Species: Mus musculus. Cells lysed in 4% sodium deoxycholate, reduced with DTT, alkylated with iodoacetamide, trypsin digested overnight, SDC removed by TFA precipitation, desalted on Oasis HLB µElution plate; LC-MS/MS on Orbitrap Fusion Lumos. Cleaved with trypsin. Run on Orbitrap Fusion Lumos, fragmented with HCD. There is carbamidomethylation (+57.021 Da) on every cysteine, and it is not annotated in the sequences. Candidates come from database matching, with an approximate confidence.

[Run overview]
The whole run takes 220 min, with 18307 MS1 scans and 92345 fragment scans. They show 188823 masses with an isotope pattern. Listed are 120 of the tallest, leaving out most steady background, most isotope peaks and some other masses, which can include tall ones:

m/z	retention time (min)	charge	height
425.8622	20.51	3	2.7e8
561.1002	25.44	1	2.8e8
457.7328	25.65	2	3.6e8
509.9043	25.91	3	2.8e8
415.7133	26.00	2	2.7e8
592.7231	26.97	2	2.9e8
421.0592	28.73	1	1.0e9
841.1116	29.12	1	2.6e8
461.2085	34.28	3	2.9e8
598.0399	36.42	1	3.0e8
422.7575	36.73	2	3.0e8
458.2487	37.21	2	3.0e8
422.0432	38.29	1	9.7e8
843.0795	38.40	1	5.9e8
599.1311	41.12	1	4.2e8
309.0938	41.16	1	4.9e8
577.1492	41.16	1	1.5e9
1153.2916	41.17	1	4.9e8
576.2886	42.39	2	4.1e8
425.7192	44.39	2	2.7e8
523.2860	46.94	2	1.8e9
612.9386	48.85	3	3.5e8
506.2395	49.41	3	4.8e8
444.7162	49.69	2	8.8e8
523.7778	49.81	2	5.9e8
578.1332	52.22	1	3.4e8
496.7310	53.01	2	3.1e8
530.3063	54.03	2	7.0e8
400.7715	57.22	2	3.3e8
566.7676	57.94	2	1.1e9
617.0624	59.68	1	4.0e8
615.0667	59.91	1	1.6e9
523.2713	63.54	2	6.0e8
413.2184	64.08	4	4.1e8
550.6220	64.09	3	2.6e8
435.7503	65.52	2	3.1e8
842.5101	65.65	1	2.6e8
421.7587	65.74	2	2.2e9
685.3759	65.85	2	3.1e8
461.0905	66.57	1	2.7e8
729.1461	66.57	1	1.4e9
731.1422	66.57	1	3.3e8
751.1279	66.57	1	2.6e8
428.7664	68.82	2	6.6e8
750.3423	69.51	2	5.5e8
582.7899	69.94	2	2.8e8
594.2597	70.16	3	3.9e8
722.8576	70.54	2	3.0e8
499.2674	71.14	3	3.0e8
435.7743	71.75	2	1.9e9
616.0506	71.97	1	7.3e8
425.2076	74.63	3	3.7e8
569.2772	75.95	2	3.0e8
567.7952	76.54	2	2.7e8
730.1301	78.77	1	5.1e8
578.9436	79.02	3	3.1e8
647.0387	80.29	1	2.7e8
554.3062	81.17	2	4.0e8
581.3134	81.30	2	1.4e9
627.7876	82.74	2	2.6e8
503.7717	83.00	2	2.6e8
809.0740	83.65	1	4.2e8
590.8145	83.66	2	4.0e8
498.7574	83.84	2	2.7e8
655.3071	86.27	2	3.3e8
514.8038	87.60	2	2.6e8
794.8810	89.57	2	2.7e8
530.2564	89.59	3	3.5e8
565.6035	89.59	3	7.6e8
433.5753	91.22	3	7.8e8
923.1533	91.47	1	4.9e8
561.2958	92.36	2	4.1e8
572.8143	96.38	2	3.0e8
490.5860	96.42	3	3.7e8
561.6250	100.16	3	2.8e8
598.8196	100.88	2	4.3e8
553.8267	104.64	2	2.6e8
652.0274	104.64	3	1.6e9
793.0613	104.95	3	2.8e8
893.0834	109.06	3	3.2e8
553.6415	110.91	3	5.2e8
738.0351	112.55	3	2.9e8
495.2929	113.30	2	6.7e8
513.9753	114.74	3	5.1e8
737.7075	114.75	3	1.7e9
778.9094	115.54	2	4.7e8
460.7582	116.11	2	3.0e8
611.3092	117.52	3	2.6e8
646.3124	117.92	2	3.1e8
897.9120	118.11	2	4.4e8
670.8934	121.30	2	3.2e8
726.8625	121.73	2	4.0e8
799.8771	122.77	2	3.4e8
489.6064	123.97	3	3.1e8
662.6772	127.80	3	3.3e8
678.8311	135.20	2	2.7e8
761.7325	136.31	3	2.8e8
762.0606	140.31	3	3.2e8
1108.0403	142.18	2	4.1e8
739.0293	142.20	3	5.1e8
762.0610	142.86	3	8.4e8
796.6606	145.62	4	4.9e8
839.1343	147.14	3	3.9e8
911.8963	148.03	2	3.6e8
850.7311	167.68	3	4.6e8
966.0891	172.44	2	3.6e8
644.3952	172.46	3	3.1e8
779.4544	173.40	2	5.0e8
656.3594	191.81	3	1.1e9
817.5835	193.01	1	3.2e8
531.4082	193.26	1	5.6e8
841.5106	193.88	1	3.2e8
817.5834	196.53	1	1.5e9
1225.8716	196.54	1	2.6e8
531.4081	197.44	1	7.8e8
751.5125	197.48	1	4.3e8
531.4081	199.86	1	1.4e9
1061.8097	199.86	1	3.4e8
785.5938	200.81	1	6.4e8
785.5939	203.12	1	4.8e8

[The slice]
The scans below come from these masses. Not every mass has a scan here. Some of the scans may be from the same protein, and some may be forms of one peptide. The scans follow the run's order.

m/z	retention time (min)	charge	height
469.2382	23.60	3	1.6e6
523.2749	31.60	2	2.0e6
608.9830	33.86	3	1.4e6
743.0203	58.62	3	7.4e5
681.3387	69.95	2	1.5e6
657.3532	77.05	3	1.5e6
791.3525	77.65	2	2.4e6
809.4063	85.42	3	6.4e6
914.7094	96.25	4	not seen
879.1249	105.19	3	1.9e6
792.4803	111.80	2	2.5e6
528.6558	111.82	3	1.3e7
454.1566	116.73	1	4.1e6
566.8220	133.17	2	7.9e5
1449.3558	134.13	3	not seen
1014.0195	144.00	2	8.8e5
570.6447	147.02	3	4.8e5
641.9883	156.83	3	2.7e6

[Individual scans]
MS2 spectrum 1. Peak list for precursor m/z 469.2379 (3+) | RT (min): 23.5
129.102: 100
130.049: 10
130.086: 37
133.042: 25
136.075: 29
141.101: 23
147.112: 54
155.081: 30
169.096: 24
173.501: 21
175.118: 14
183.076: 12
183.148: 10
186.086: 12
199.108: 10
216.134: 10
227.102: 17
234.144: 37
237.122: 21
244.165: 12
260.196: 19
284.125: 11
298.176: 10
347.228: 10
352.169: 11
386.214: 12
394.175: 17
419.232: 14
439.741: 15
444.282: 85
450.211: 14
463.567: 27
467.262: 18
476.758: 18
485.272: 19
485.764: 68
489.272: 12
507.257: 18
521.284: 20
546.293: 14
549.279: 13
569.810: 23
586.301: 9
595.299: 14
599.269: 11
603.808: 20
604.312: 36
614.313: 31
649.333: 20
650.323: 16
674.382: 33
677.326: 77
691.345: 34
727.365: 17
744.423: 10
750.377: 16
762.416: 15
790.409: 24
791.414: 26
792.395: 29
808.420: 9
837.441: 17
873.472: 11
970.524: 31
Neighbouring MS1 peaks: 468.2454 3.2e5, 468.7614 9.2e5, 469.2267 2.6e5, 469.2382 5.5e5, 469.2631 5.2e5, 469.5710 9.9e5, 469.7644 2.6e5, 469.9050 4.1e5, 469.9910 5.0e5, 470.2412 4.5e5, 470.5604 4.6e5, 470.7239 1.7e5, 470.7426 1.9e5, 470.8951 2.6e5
Peak identities:
m/z 147.112: y(1) +K
m/z 234.144: y(2) +S
m/z 347.228: y(3) +L
m/z 444.282: y(4) +P
m/z 604.312: y(5) +C
m/z 691.345: y(6) +S
m/z 792.395: y(7) +T
m/z 485.272: b(5)
m/z 614.313: b(6) +E
m/z 129.102: y(1)-H2O
m/z 130.086: y(1)-NH3
m/z 216.134: y(2)-H2O
m/z 586.301: y(5)-H2O
m/z 467.262: b(5)-H2O
m/z 463.567: parent-NH3+++
m/z 298.176: internal-PLS
m/z 133.042: immonium C(cam)
First choice: KPASTETSCPLSK (confidence 99%)
Looks chimeric with: VYREELK, charge 2, m/z 468.76; its peaks: y(2) 260.196, y(5) 674.382, b(5) 677.326, b(6) 790.409, y(6) 837.441

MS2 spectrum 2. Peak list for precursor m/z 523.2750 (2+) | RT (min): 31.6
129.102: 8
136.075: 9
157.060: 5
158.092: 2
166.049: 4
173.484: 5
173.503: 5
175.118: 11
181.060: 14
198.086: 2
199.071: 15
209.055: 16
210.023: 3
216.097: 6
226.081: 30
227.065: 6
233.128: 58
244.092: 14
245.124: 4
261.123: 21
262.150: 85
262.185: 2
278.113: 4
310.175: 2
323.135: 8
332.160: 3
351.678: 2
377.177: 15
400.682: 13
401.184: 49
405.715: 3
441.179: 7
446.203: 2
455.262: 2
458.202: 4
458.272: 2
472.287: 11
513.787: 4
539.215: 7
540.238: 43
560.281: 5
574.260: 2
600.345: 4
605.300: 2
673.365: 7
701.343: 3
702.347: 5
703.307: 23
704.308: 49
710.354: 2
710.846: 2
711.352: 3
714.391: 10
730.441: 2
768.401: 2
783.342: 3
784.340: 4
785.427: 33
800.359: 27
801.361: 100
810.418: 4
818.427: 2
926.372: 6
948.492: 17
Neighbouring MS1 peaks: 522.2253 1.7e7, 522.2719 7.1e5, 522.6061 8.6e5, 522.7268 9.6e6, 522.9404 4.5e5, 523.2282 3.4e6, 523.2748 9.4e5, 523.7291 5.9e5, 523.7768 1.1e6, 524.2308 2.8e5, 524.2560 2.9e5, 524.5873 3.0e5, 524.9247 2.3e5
Peak identities:
m/z 175.118: y(1) +R
m/z 472.287: y(4) +PTV
m/z 600.345: y(5) +Q
m/z 714.391: y(6) +N
m/z 785.427: y(7) +A
m/z 948.492: y(8) +Y
m/z 261.123: b(2) +PY
m/z 332.160: b(3) +A
m/z 446.203: b(4) +N
m/z 574.260: b(5) +Q
m/z 158.092: y(1)-NH3
m/z 455.262: y(4)-NH3
m/z 768.401: y(7)-NH3
m/z 233.128: a(2)
m/z 136.075: immonium Y
First choice: PYANQPTVR (confidence 99%)
Looks chimeric with: ENPYYDSR, charge 2, m/z 522.23; its peaks: b(2) 244.092, y(2) 262.150, y(3) 377.177, y(4) 540.238, y(5) 703.307, y(6) 800.359

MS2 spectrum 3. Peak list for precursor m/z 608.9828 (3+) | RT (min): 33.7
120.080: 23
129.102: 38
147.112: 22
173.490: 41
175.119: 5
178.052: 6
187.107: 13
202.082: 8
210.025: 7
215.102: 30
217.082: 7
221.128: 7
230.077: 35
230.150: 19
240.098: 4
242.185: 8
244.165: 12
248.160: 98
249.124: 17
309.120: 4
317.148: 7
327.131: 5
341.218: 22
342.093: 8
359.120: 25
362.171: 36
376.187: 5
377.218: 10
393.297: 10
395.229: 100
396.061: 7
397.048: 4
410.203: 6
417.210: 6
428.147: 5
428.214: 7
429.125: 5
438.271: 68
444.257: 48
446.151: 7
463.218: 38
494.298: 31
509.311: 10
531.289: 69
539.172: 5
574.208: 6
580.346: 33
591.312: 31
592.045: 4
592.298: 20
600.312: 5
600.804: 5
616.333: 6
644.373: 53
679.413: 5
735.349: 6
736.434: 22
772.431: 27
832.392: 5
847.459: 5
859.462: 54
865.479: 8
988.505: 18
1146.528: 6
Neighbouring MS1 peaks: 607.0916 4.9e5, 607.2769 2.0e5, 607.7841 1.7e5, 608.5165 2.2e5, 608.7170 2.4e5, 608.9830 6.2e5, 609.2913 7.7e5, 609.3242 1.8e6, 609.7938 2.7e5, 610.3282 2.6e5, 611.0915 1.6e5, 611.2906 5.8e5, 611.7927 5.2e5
Peak identities:
m/z 147.112: y(1) +K
m/z 244.165: y(2) +P
m/z 341.218: y(3) +P
m/z 438.271: y(4) +P
m/z 509.311: y(5) +A
m/z 580.346: y(6) +A
m/z 679.413: y(7) +V
m/z 736.434: y(8) +G
m/z 865.479: y(9) +E
m/z 242.185: b(2) +LK
m/z 616.333: b(6)
m/z 1146.528: b(11)
m/z 129.102: y(1)-H2O
m/z 847.459: y(9)-H2O
First choice: LKSEGTSEQEGVAAPPPK (confidence 99%)
Looks chimeric with: NDESQLSPATR, charge 2, m/z 609.29; its peaks: y(1) 175.119, b(2) 230.077, b(3) 359.120, y(4) 444.257, b(4) 446.151, y(5) 531.289, b(5) 574.208, y(6) 644.373, y(7) 772.431, y(8) 859.462, y(9) 988.505

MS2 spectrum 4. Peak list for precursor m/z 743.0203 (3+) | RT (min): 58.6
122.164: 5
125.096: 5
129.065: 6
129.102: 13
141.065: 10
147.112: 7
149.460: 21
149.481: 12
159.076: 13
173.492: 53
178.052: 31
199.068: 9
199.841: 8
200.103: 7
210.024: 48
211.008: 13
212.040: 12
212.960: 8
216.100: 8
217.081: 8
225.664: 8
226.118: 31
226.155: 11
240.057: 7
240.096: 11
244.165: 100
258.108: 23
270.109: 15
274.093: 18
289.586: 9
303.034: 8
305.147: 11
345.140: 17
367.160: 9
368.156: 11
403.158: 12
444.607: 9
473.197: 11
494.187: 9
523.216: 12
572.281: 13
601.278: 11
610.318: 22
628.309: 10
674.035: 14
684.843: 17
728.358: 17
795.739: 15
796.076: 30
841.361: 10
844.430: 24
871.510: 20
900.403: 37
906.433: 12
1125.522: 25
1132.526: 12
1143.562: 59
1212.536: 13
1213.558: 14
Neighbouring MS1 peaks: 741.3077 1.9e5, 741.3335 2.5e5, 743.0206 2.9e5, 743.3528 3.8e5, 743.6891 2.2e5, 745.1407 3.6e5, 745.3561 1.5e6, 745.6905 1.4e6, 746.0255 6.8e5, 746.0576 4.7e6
Peak identities:
m/z 147.112: y(1) +K
m/z 244.165: y(2) +P
m/z 610.318: y(6)
m/z 844.430: y(8) +PH
m/z 1143.562: y(11) +PMA
m/z 572.281: y(11)++
m/z 684.843: y(13)++ +PQ
m/z 728.358: y(14)++ +S
m/z 906.433: y(18)++
m/z 159.076: b(2) +AS
m/z 473.197: b(5) +EQG
m/z 129.102: y(1)-H2O
m/z 226.155: y(2)-H2O
m/z 141.065: b(2)-H2O
m/z 270.109: b(3)-H2O
m/z 841.361: b(9)-H2O
m/z 240.096: internal-GAE-H2O
m/z 258.108: internal-GAE
m/z 345.140: internal-SEQ
m/z 367.160: internal-PGPD
First choice: ASEQGAEVSPQPMAPHPGPDPK (confidence 90%)

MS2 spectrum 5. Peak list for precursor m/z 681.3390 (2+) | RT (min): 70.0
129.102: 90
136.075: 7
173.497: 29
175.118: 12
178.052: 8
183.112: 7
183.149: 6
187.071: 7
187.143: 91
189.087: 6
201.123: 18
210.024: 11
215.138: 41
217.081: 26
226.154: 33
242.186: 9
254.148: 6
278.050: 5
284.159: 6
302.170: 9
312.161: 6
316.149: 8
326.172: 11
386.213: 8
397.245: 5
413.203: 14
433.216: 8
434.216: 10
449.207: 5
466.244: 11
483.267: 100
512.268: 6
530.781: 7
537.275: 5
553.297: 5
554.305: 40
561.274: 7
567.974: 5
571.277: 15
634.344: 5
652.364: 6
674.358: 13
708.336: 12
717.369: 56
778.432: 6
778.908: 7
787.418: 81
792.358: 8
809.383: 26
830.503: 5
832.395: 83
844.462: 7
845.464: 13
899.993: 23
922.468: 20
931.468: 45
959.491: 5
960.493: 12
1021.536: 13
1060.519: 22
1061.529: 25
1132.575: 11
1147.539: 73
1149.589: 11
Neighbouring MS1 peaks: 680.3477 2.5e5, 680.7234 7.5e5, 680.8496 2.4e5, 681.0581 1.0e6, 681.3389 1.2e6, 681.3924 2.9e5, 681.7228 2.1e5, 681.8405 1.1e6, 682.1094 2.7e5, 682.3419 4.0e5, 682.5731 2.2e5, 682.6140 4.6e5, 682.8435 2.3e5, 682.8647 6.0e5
Peak identities:
m/z 175.118: y(1) +R
m/z 386.213: y(4) +GPG
m/z 483.267: y(5) +P
m/z 554.305: y(6) +A
m/z 717.369: y(7) +Y
m/z 832.395: y(8) +D
m/z 931.468: y(9) +V
m/z 466.244: y(9)++
m/z 1060.519: y(10) +E
m/z 1147.539: y(11) +S
m/z 215.138: b(2) +TL
m/z 302.170: b(3) +S
m/z 312.161: y(3)-NH3
m/z 537.275: y(6)-NH3
m/z 284.159: b(3)-H2O
m/z 413.203: b(4)-H2O
m/z 512.268: b(5)-H2O
m/z 187.143: a(2)
m/z 183.112: internal-LS-H2O
m/z 189.087: internal-SE-CO
m/z 201.123: internal-LS
m/z 217.081: internal-SE
m/z 316.149: internal-SEV
m/z 449.207: internal-VDYA
m/z 136.075: immonium Y
m/z 1061.529: y(10) M+1
First choice: TLSEVDYAPGPGR (confidence 99%)
Looks chimeric with: LKPKPIDVQVITHHMQR, charge 3, m/z 680.72; its peaks: b(2) 242.186, y(3) 434.216, y(4) 571.277, y(5) 708.336, y(6) 809.383, y(7) 922.468, y(8) 1021.536, y(9) 1149.589

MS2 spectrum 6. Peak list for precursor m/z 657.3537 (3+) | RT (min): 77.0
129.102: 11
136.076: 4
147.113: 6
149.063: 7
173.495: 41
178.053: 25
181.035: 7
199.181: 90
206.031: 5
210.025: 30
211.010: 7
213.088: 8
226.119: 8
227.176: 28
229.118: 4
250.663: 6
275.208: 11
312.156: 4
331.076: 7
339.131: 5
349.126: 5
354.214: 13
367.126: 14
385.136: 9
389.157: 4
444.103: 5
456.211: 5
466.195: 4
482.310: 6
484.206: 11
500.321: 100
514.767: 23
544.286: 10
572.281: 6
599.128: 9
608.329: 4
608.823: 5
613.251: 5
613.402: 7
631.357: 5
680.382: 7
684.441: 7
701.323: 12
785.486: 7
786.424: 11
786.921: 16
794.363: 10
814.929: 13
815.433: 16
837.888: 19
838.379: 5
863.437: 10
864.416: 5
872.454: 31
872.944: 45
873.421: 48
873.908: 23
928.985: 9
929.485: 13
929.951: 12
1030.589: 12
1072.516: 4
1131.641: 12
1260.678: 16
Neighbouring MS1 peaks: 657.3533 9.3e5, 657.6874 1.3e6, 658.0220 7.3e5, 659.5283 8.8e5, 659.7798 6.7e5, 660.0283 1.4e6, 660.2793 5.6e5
Peak identities:
m/z 147.113: y(1) +K
m/z 275.208: y(2) +K
m/z 500.321: y(4) +PQ
m/z 250.663: y(4)++
m/z 613.402: y(5) +I
m/z 684.441: y(6) +A
m/z 785.486: y(7) +T
m/z 1030.589: y(10) +GTS
m/z 1131.641: y(11) +T
m/z 1260.678: y(12) +E
m/z 680.382: y(13)++ +V
m/z 786.424: y(15)++ +PD
m/z 814.929: y(16)++ +G
m/z 872.454: y(17)++ +N[Deamidated]
m/z 928.985: y(18)++ +L
m/z 227.176: b(2) +LL
m/z 129.102: y(1)-H2O
m/z 482.310: y(4)-H2O
m/z 863.437: y(17)-H2O++
m/z 199.181: a(2)
m/z 213.088: internal-PD
m/z 226.119: internal-PQ
m/z 229.118: internal-LN[Deamidated]
m/z 312.156: internal-PDV
m/z 354.214: internal-PQK
m/z 385.136: internal-N[Deamidated]GPD
m/z 786.921: y(15)++ M+1
m/z 815.433: y(16)++ M+1
m/z 929.485: y(18)++ M+1
First choice: LLN[Deamidated]GPDVETGTSTAIPQKK (confidence 98%)

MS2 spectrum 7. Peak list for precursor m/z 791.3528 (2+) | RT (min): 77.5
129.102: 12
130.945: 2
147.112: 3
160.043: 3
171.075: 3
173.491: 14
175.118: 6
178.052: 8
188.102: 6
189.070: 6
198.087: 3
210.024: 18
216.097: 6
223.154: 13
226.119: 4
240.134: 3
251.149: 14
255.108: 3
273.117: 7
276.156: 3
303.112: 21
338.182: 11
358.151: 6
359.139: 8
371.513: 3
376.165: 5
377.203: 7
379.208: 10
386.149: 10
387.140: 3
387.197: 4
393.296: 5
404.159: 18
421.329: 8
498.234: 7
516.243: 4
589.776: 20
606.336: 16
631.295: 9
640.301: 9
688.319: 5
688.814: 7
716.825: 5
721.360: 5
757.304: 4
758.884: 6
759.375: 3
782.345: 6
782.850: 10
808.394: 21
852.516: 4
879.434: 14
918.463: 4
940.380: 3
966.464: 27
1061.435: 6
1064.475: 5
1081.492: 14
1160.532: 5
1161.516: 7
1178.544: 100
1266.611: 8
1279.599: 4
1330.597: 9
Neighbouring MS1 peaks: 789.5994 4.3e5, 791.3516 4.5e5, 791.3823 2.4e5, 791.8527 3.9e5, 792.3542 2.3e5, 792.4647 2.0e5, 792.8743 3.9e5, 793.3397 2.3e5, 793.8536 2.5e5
Peak identities:
m/z 175.118: y(1) +R
m/z 379.208: y(3) +GF
m/z 606.336: y(5) +NL
m/z 721.360: y(6) +D
m/z 808.394: y(7) +S
m/z 879.434: y(8) +A
m/z 966.464: y(9) +S
m/z 1081.492: y(10) +D
m/z 1178.544: y(11) +P
m/z 589.776: y(11)++
m/z 1279.599: y(12) +T
m/z 640.301: y(12)++
m/z 189.070: b(2) +MG
m/z 303.112: b(3) +N
m/z 404.159: b(4) +T
m/z 1064.475: y(10)-NH3
m/z 1160.532: y(11)-H2O
m/z 1161.516: y(11)-NH3
m/z 631.295: y(12)-H2O++
m/z 688.319: y(13)-H2O++
m/z 688.814: y(13)-NH3++
m/z 716.825: y(14)-H2O++
m/z 386.149: b(4)-H2O
m/z 376.165: a(4)
m/z 782.345: parent-H2O++
m/z 188.102: internal-NT-CO
m/z 198.087: internal-NT-H2O
m/z 216.097: internal-NT
m/z 255.108: internal-GNT-H2O
m/z 273.117: internal-GNT
m/z 782.850: parent-H2O++ M+1
First choice: MGNTPDSASDNLGFR (confidence 99%)

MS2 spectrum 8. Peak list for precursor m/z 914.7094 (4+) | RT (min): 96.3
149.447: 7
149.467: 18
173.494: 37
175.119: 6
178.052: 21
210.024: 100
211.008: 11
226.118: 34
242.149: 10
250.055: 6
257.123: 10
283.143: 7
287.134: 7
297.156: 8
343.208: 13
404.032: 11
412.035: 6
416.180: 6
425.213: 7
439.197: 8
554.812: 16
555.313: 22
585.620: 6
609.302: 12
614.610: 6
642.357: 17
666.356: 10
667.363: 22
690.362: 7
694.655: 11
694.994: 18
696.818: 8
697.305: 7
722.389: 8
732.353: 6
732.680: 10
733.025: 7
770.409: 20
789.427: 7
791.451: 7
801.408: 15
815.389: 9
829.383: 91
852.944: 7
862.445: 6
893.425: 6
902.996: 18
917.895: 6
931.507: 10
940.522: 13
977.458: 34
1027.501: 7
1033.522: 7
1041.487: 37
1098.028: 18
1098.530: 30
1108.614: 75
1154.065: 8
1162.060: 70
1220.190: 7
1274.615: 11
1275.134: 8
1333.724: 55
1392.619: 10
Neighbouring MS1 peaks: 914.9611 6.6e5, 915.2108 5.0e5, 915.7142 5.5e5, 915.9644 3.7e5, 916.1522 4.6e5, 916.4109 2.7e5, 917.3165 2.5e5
Peak identities:
m/z 175.119: y(1) +R
m/z 343.208: y(3) +PA
m/z 642.357: y(6) +GLE
m/z 770.409: y(7) +Q
m/z 940.522: y(9) +AV
m/z 1108.614: y(11) +PA
m/z 554.812: y(11)++
m/z 1333.724: y(13) +PQ
m/z 667.363: y(13)++
m/z 1392.619: b(12)
m/z 696.818: b(12)++
m/z 829.383: b(15)++ +PPA
m/z 977.458: b(18)++ +PAQ
m/z 1041.487: b(19)++ +Q
m/z 694.655: b(19)+++
m/z 1098.028: b(20)++ +L
m/z 732.353: b(20)+++
m/z 1162.060: b(21)++ +Q
m/z 1274.615: b(23)++ +PQ
m/z 722.389: y(14)-H2O++
m/z 226.118: internal-QP
m/z 242.149: internal-QL
m/z 257.123: internal-QQ
m/z 297.156: internal-PAQ
m/z 425.213: internal-PAQQ
m/z 666.356: internal-PAQQLQ
m/z 694.994: b(19)+++ M+1
m/z 1098.530: b(20)++ M+1
First choice: GPEEDLSHRNQEPPAPAQQLQPQPAAVQGLEPAR (confidence 90%)

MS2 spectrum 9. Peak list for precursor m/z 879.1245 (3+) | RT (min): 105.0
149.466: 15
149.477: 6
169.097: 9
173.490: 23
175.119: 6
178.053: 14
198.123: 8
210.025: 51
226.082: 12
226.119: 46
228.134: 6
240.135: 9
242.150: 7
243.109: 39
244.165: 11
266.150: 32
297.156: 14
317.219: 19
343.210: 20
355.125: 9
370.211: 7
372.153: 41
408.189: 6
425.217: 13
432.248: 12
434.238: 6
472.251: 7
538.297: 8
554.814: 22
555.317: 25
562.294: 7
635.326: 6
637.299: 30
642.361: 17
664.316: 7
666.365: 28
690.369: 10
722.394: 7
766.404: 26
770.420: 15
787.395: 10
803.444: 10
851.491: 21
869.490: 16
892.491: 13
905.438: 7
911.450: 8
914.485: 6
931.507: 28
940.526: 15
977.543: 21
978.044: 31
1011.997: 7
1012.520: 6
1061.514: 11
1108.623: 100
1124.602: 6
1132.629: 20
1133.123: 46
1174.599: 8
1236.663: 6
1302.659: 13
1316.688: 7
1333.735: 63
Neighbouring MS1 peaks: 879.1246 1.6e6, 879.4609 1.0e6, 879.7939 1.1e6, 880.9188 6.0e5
Against scan 8, the neutral mass is about 1020.46 Da lighter. The peaks in common include scan 8's y(1), y(3), y(6), y(7), y(9), y(11), y(11)++ and y(13). Moved by the same mass: scan 8's b(12) to 372.153 (b(3) here).
Peak identities:
m/z 175.119: y(1) +R
m/z 343.210: y(3) +PA
m/z 472.251: y(4) +E
m/z 642.361: y(6) +GL
m/z 770.420: y(7) +Q
m/z 869.490: y(8) +V
m/z 940.526: y(9) +A
m/z 1108.623: y(11) +PA
m/z 554.814: y(11)++
m/z 1236.663: y(12) +Q
m/z 1333.735: y(13) +P
m/z 1132.629: y(22)++
m/z 243.109: b(2) +NQ
m/z 372.153: b(3) +E
m/z 637.299: b(6) +PPA
m/z 1061.514: b(10)
m/z 1174.599: b(11) +L
m/z 1302.659: b(12) +Q
m/z 851.491: y(8)-H2O
m/z 1316.688: y(13)-NH3
m/z 722.394: y(14)-H2O++
m/z 226.082: b(2)-NH3
m/z 355.125: b(3)-NH3
m/z 169.097: internal-PA
m/z 198.123: internal-QP-CO
m/z 226.119: internal-QP
m/z 228.134: internal-VQ
m/z 240.135: internal-APA
m/z 242.150: internal-QL
m/z 266.150: internal-PPA
m/z 297.156: internal-PAQ
m/z 370.211: internal-QQL
m/z 425.217: internal-PAQQ
m/z 666.365: internal-PAQQLQ
m/z 555.317: y(11)++ M+1
m/z 1133.123: y(22)++ M+1
First choice: NQEPPAPAQQLQPQPAAVQGLEPAR (confidence 99%)

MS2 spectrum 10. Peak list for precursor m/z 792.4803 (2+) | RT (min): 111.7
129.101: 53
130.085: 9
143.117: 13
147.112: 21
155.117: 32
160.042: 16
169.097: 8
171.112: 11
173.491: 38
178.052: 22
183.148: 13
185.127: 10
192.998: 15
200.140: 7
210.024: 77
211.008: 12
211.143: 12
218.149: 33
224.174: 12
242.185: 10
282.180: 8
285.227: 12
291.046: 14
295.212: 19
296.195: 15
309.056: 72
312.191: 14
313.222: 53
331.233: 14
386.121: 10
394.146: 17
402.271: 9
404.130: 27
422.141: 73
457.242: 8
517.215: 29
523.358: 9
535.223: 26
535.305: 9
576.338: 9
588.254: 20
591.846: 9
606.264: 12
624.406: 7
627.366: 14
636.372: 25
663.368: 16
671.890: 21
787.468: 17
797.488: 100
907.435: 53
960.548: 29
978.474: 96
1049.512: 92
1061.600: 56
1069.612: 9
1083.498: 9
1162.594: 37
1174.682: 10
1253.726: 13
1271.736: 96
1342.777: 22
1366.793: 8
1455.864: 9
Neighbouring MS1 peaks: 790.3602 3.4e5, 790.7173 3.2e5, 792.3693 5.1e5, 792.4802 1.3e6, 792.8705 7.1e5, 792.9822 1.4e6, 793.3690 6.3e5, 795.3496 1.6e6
Peak identities:
m/z 147.112: y(1) +K
m/z 218.149: y(2) +A
m/z 331.233: y(3) +L
m/z 402.271: y(4) +A
m/z 797.488: y(8)
m/z 960.548: y(9) +Y
m/z 1061.600: y(10) +T
m/z 1174.682: y(11) +I
m/z 1271.736: y(12) +P
m/z 636.372: y(12)++
m/z 1342.777: y(13) +A
m/z 671.890: y(13)++
m/z 1455.864: y(14) +L
m/z 242.185: b(2) +KL
m/z 313.222: b(3) +A
m/z 523.358: b(5) +PI
m/z 624.406: b(6) +T
m/z 787.468: b(7) +Y
m/z 1069.612: b(10) +PQG
m/z 535.305: b(10)++
m/z 591.846: b(11)++ +L
m/z 1253.726: b(12) +A
m/z 627.366: b(12)++
m/z 1366.793: b(13) +L
m/z 129.101: y(1)-H2O
m/z 130.085: y(1)-NH3
m/z 200.140: y(2)-H2O
m/z 663.368: y(13)-NH3++
m/z 224.174: b(2)-H2O
m/z 295.212: b(3)-H2O
m/z 296.195: b(3)-NH3
m/z 285.227: a(3)
m/z 143.117: internal-GL-CO
m/z 169.097: internal-AP
m/z 171.112: internal-GL
m/z 183.148: internal-PI-CO
m/z 185.127: internal-LA
m/z 211.143: internal-PI
m/z 282.180: internal-LAP
m/z 312.191: internal-PIT
First choice: KLAPITYPQGLALAK (confidence 99%)

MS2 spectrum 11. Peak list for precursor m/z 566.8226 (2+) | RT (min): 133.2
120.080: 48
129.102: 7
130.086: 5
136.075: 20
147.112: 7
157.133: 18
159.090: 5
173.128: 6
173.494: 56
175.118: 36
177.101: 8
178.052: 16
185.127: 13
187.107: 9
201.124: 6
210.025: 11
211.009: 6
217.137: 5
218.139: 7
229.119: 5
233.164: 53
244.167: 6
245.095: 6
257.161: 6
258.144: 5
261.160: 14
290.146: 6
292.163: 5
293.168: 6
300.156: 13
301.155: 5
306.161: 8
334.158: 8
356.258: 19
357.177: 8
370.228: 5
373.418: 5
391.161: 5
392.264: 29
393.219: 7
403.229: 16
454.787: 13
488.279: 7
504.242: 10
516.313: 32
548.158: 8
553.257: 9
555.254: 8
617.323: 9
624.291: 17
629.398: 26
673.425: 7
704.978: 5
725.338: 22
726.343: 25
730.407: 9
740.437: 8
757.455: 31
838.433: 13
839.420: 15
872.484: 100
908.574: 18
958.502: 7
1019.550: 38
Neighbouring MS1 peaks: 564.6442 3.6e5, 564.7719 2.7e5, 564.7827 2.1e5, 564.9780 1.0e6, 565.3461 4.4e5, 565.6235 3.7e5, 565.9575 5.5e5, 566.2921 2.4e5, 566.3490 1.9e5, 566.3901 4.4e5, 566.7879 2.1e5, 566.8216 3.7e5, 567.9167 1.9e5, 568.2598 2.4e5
Peak identities:
m/z 175.118: y(1) +R
m/z 290.146: y(2) +D
m/z 403.229: y(3) +L
m/z 516.313: y(4) +L
m/z 629.398: y(5) +L
m/z 757.455: y(6) +Q
m/z 872.484: y(7) +D
m/z 1019.550: y(8) +F
m/z 261.160: b(2) +IF
m/z 504.242: b(4) +DQ
m/z 617.323: b(5) +L
m/z 730.407: b(6) +L
m/z 740.437: y(6)-NH3
m/z 370.228: y(6)-H2O++
m/z 233.164: a(2)
m/z 201.124: internal-LD-CO
m/z 229.119: internal-LD
m/z 357.177: internal-DQL
m/z 391.161: internal-FDQ
m/z 120.080: immonium F
First choice: IFDQLLLDR (confidence 99%)
Looks chimeric with: ALDVGSGSGILTACFAR, charge 3, m/z 565.62; its peaks: b(2) 185.127, b(3) 300.156, y(4) 553.257, y(5) 624.291, y(6) 725.338

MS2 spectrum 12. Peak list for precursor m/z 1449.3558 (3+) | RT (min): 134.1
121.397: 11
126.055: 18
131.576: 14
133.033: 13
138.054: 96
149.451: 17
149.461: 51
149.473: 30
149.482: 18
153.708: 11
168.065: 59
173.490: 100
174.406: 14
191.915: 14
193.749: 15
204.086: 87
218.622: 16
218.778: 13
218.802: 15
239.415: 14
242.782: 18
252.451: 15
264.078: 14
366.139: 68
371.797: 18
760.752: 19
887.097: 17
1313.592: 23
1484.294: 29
Peak identities: none made
First choice: no confident match

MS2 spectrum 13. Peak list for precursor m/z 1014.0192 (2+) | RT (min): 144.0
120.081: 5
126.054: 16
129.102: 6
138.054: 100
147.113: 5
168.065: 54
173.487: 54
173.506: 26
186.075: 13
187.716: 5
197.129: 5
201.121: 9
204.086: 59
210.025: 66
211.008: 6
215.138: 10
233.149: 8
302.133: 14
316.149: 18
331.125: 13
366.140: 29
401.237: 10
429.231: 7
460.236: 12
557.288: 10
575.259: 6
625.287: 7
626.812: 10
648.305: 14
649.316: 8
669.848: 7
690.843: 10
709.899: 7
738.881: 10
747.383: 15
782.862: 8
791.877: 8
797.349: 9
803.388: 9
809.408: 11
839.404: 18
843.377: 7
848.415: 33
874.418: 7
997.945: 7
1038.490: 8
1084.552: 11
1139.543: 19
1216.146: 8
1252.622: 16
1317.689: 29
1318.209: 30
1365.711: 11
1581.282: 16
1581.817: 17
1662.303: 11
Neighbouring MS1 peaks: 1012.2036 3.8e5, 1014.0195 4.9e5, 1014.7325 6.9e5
Peak identities:
m/z 233.149: y(2) +LT
m/z 201.121: b(2) +LS
m/z 316.149: b(3) +D
m/z 429.231: b(4) +L
m/z 557.288: b(5) +Q
m/z 1252.622: b(11)
m/z 626.812: b(11)++
m/z 1365.711: b(12) +I
m/z 747.383: b(13)++ +Q
m/z 848.415: b(15)++ +SD
m/z 215.138: y(2)-H2O
m/z 738.881: b(13)-NH3++
m/z 839.404: b(15)-H2O++
m/z 401.237: a(4)
First choice: LSDLQTQLSHEIQSDVLT (confidence 99%)

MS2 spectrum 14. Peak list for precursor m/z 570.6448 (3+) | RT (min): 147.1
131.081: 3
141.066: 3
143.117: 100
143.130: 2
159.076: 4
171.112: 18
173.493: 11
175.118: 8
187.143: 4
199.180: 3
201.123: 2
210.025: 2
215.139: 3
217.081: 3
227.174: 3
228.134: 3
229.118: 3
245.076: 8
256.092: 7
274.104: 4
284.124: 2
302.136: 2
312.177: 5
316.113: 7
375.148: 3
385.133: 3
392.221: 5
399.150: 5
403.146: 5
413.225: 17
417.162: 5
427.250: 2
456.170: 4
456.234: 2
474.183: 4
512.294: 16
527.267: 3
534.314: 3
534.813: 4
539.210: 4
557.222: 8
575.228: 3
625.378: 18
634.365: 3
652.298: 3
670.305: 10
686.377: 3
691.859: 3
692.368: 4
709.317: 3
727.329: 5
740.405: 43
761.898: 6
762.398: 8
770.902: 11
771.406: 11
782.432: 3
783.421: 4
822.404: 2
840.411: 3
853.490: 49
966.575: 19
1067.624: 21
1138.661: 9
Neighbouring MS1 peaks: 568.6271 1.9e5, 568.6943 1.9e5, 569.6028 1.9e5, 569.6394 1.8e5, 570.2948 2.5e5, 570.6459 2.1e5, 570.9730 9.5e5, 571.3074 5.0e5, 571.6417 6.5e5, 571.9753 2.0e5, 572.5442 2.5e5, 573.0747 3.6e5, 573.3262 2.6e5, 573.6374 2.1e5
Peak identities:
m/z 175.118: y(1) +R
m/z 312.177: y(2) +H
m/z 456.234: y(4) +GS
m/z 527.267: y(5) +A
First choice: VSLTLADLEQLAGSHR (confidence 90%)
Looks chimeric with: GIGTDEATIIDIVTHR, charge 3, m/z 570.97; its peaks: b(2) 171.112, b(3) 228.134, y(3) 413.225, y(4) 512.294, y(5) 625.378, y(6) 740.405, y(7) 853.490, y(8) 966.575, y(9) 1067.624, y(10) 1138.661

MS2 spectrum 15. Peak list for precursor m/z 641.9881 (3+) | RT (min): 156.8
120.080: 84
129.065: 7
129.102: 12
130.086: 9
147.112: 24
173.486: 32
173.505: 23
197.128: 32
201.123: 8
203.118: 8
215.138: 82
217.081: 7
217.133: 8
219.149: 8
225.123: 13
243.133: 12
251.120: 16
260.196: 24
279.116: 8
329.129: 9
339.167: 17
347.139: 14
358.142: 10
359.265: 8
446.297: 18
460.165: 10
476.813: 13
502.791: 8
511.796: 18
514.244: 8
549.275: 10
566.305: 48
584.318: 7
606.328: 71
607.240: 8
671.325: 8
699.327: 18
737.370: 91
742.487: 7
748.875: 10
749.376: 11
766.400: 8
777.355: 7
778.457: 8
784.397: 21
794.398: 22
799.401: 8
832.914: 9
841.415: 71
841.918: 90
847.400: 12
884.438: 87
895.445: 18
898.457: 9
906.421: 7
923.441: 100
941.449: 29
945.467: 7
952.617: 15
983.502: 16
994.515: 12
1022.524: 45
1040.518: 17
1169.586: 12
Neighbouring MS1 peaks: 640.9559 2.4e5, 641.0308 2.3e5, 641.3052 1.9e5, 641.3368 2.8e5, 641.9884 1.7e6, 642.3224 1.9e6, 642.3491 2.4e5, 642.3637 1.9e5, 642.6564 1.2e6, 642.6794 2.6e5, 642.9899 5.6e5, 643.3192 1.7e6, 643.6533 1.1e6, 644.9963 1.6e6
Peak identities:
m/z 147.112: y(1) +K
m/z 260.196: y(2) +L
m/z 359.265: y(3) +V
m/z 446.297: y(4) +S
m/z 606.328: y(5) +C
m/z 737.370: y(6) +M
m/z 884.438: y(7) +F
m/z 983.502: y(8) +V
m/z 748.875: y(12)++
m/z 784.397: y(13)++ +A
m/z 841.415: y(14)++ +N
m/z 243.133: b(2) +EL
m/z 584.318: b(5) +NAR
m/z 941.449: b(8) +PME
m/z 1040.518: b(9) +V
m/z 129.102: y(1)-H2O
m/z 130.086: y(1)-NH3
m/z 225.123: b(2)-H2O
m/z 339.167: b(3)-H2O
m/z 566.305: b(5)-H2O
m/z 794.398: b(7)-H2O
m/z 923.441: b(8)-H2O
m/z 1169.586: b(10)-H2O
m/z 215.138: a(2)
m/z 251.120: internal-FM-CO
m/z 279.116: internal-FM
m/z 329.129: internal-CSV-H2O
m/z 347.139: internal-CSV
m/z 358.142: internal-PME
m/z 514.244: internal-RPME
m/z 120.080: immonium F
m/z 749.376: y(12)++ M+1
m/z 841.918: y(14)++ M+1
First choice: ELNARPMEVFMCSVLK (confidence 99%)

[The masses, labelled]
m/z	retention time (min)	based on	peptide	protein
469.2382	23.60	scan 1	KPASTETSCPLSK	Inppl1
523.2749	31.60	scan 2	PYANQPTVR	Polr2c
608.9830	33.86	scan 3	LKSEGTSEQEGVAAPPPK	Inppl1
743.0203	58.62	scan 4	ASEQGAEVSPQPMAPHPGPDPK	Ikbke
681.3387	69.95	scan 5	TLSEVDYAPGPGR	Inppl1
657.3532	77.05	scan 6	LLN[Deamidated]GPDVETGTSTAIPQKK	Tmem165
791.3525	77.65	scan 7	MGNTPDSASDNLGFR	Sumf2
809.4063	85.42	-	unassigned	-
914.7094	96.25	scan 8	GPEEDLSHRNQEPPAPAQQLQPQPAAVQGLEPAR	Tmem165
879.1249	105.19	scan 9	NQEPPAPAQQLQPQPAAVQGLEPAR	Tmem165
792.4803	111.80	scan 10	KLAPITYPQGLALAK	Rac2
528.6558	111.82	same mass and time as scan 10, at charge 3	KLAPITYPQGLALAK	Rac2
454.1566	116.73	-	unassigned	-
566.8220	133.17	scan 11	IFDQLLLDR	Ikbke
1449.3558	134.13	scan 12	unassigned	-
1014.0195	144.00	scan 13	LSDLQTQLSHEIQSDVLT	Polr2c
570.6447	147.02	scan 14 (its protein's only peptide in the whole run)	VSLTLADLEQLAGSHR	Nol8 (rests on one peptide)
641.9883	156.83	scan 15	ELNARPMEVFMCSVLK	Sar1a

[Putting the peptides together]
- Scans 1, 3 and 5: 3 peptides of Phosphatidylinositol 3,4,5-trisphosphate 5-phosphatase 2 (Inppl1, Q6P549). These scans cover residues 919-931, 962-979 and 1130-1142 of its 1257 residues.
- Scans 2 and 13: 2 peptides of DNA-directed RNA polymerase II subunit RPB3 (Polr2c, P97760). These scans cover residues 2-10 and 256-273 of its 275 residues.
- Scans 4 and 11: 2 peptides of Inhibitor of nuclear factor kappa-B kinase subunit epsilon (Ikbke, Q9R0T8). These scans cover residues 648-678 of its 717 residues.
- Scans 6, 8 and 9: 3 peptides of Putative divalent cation/proton antiporter TMEM165 (Tmem165, P52875). These scans cover residues 34-67 and 209-227 of its 323 residues.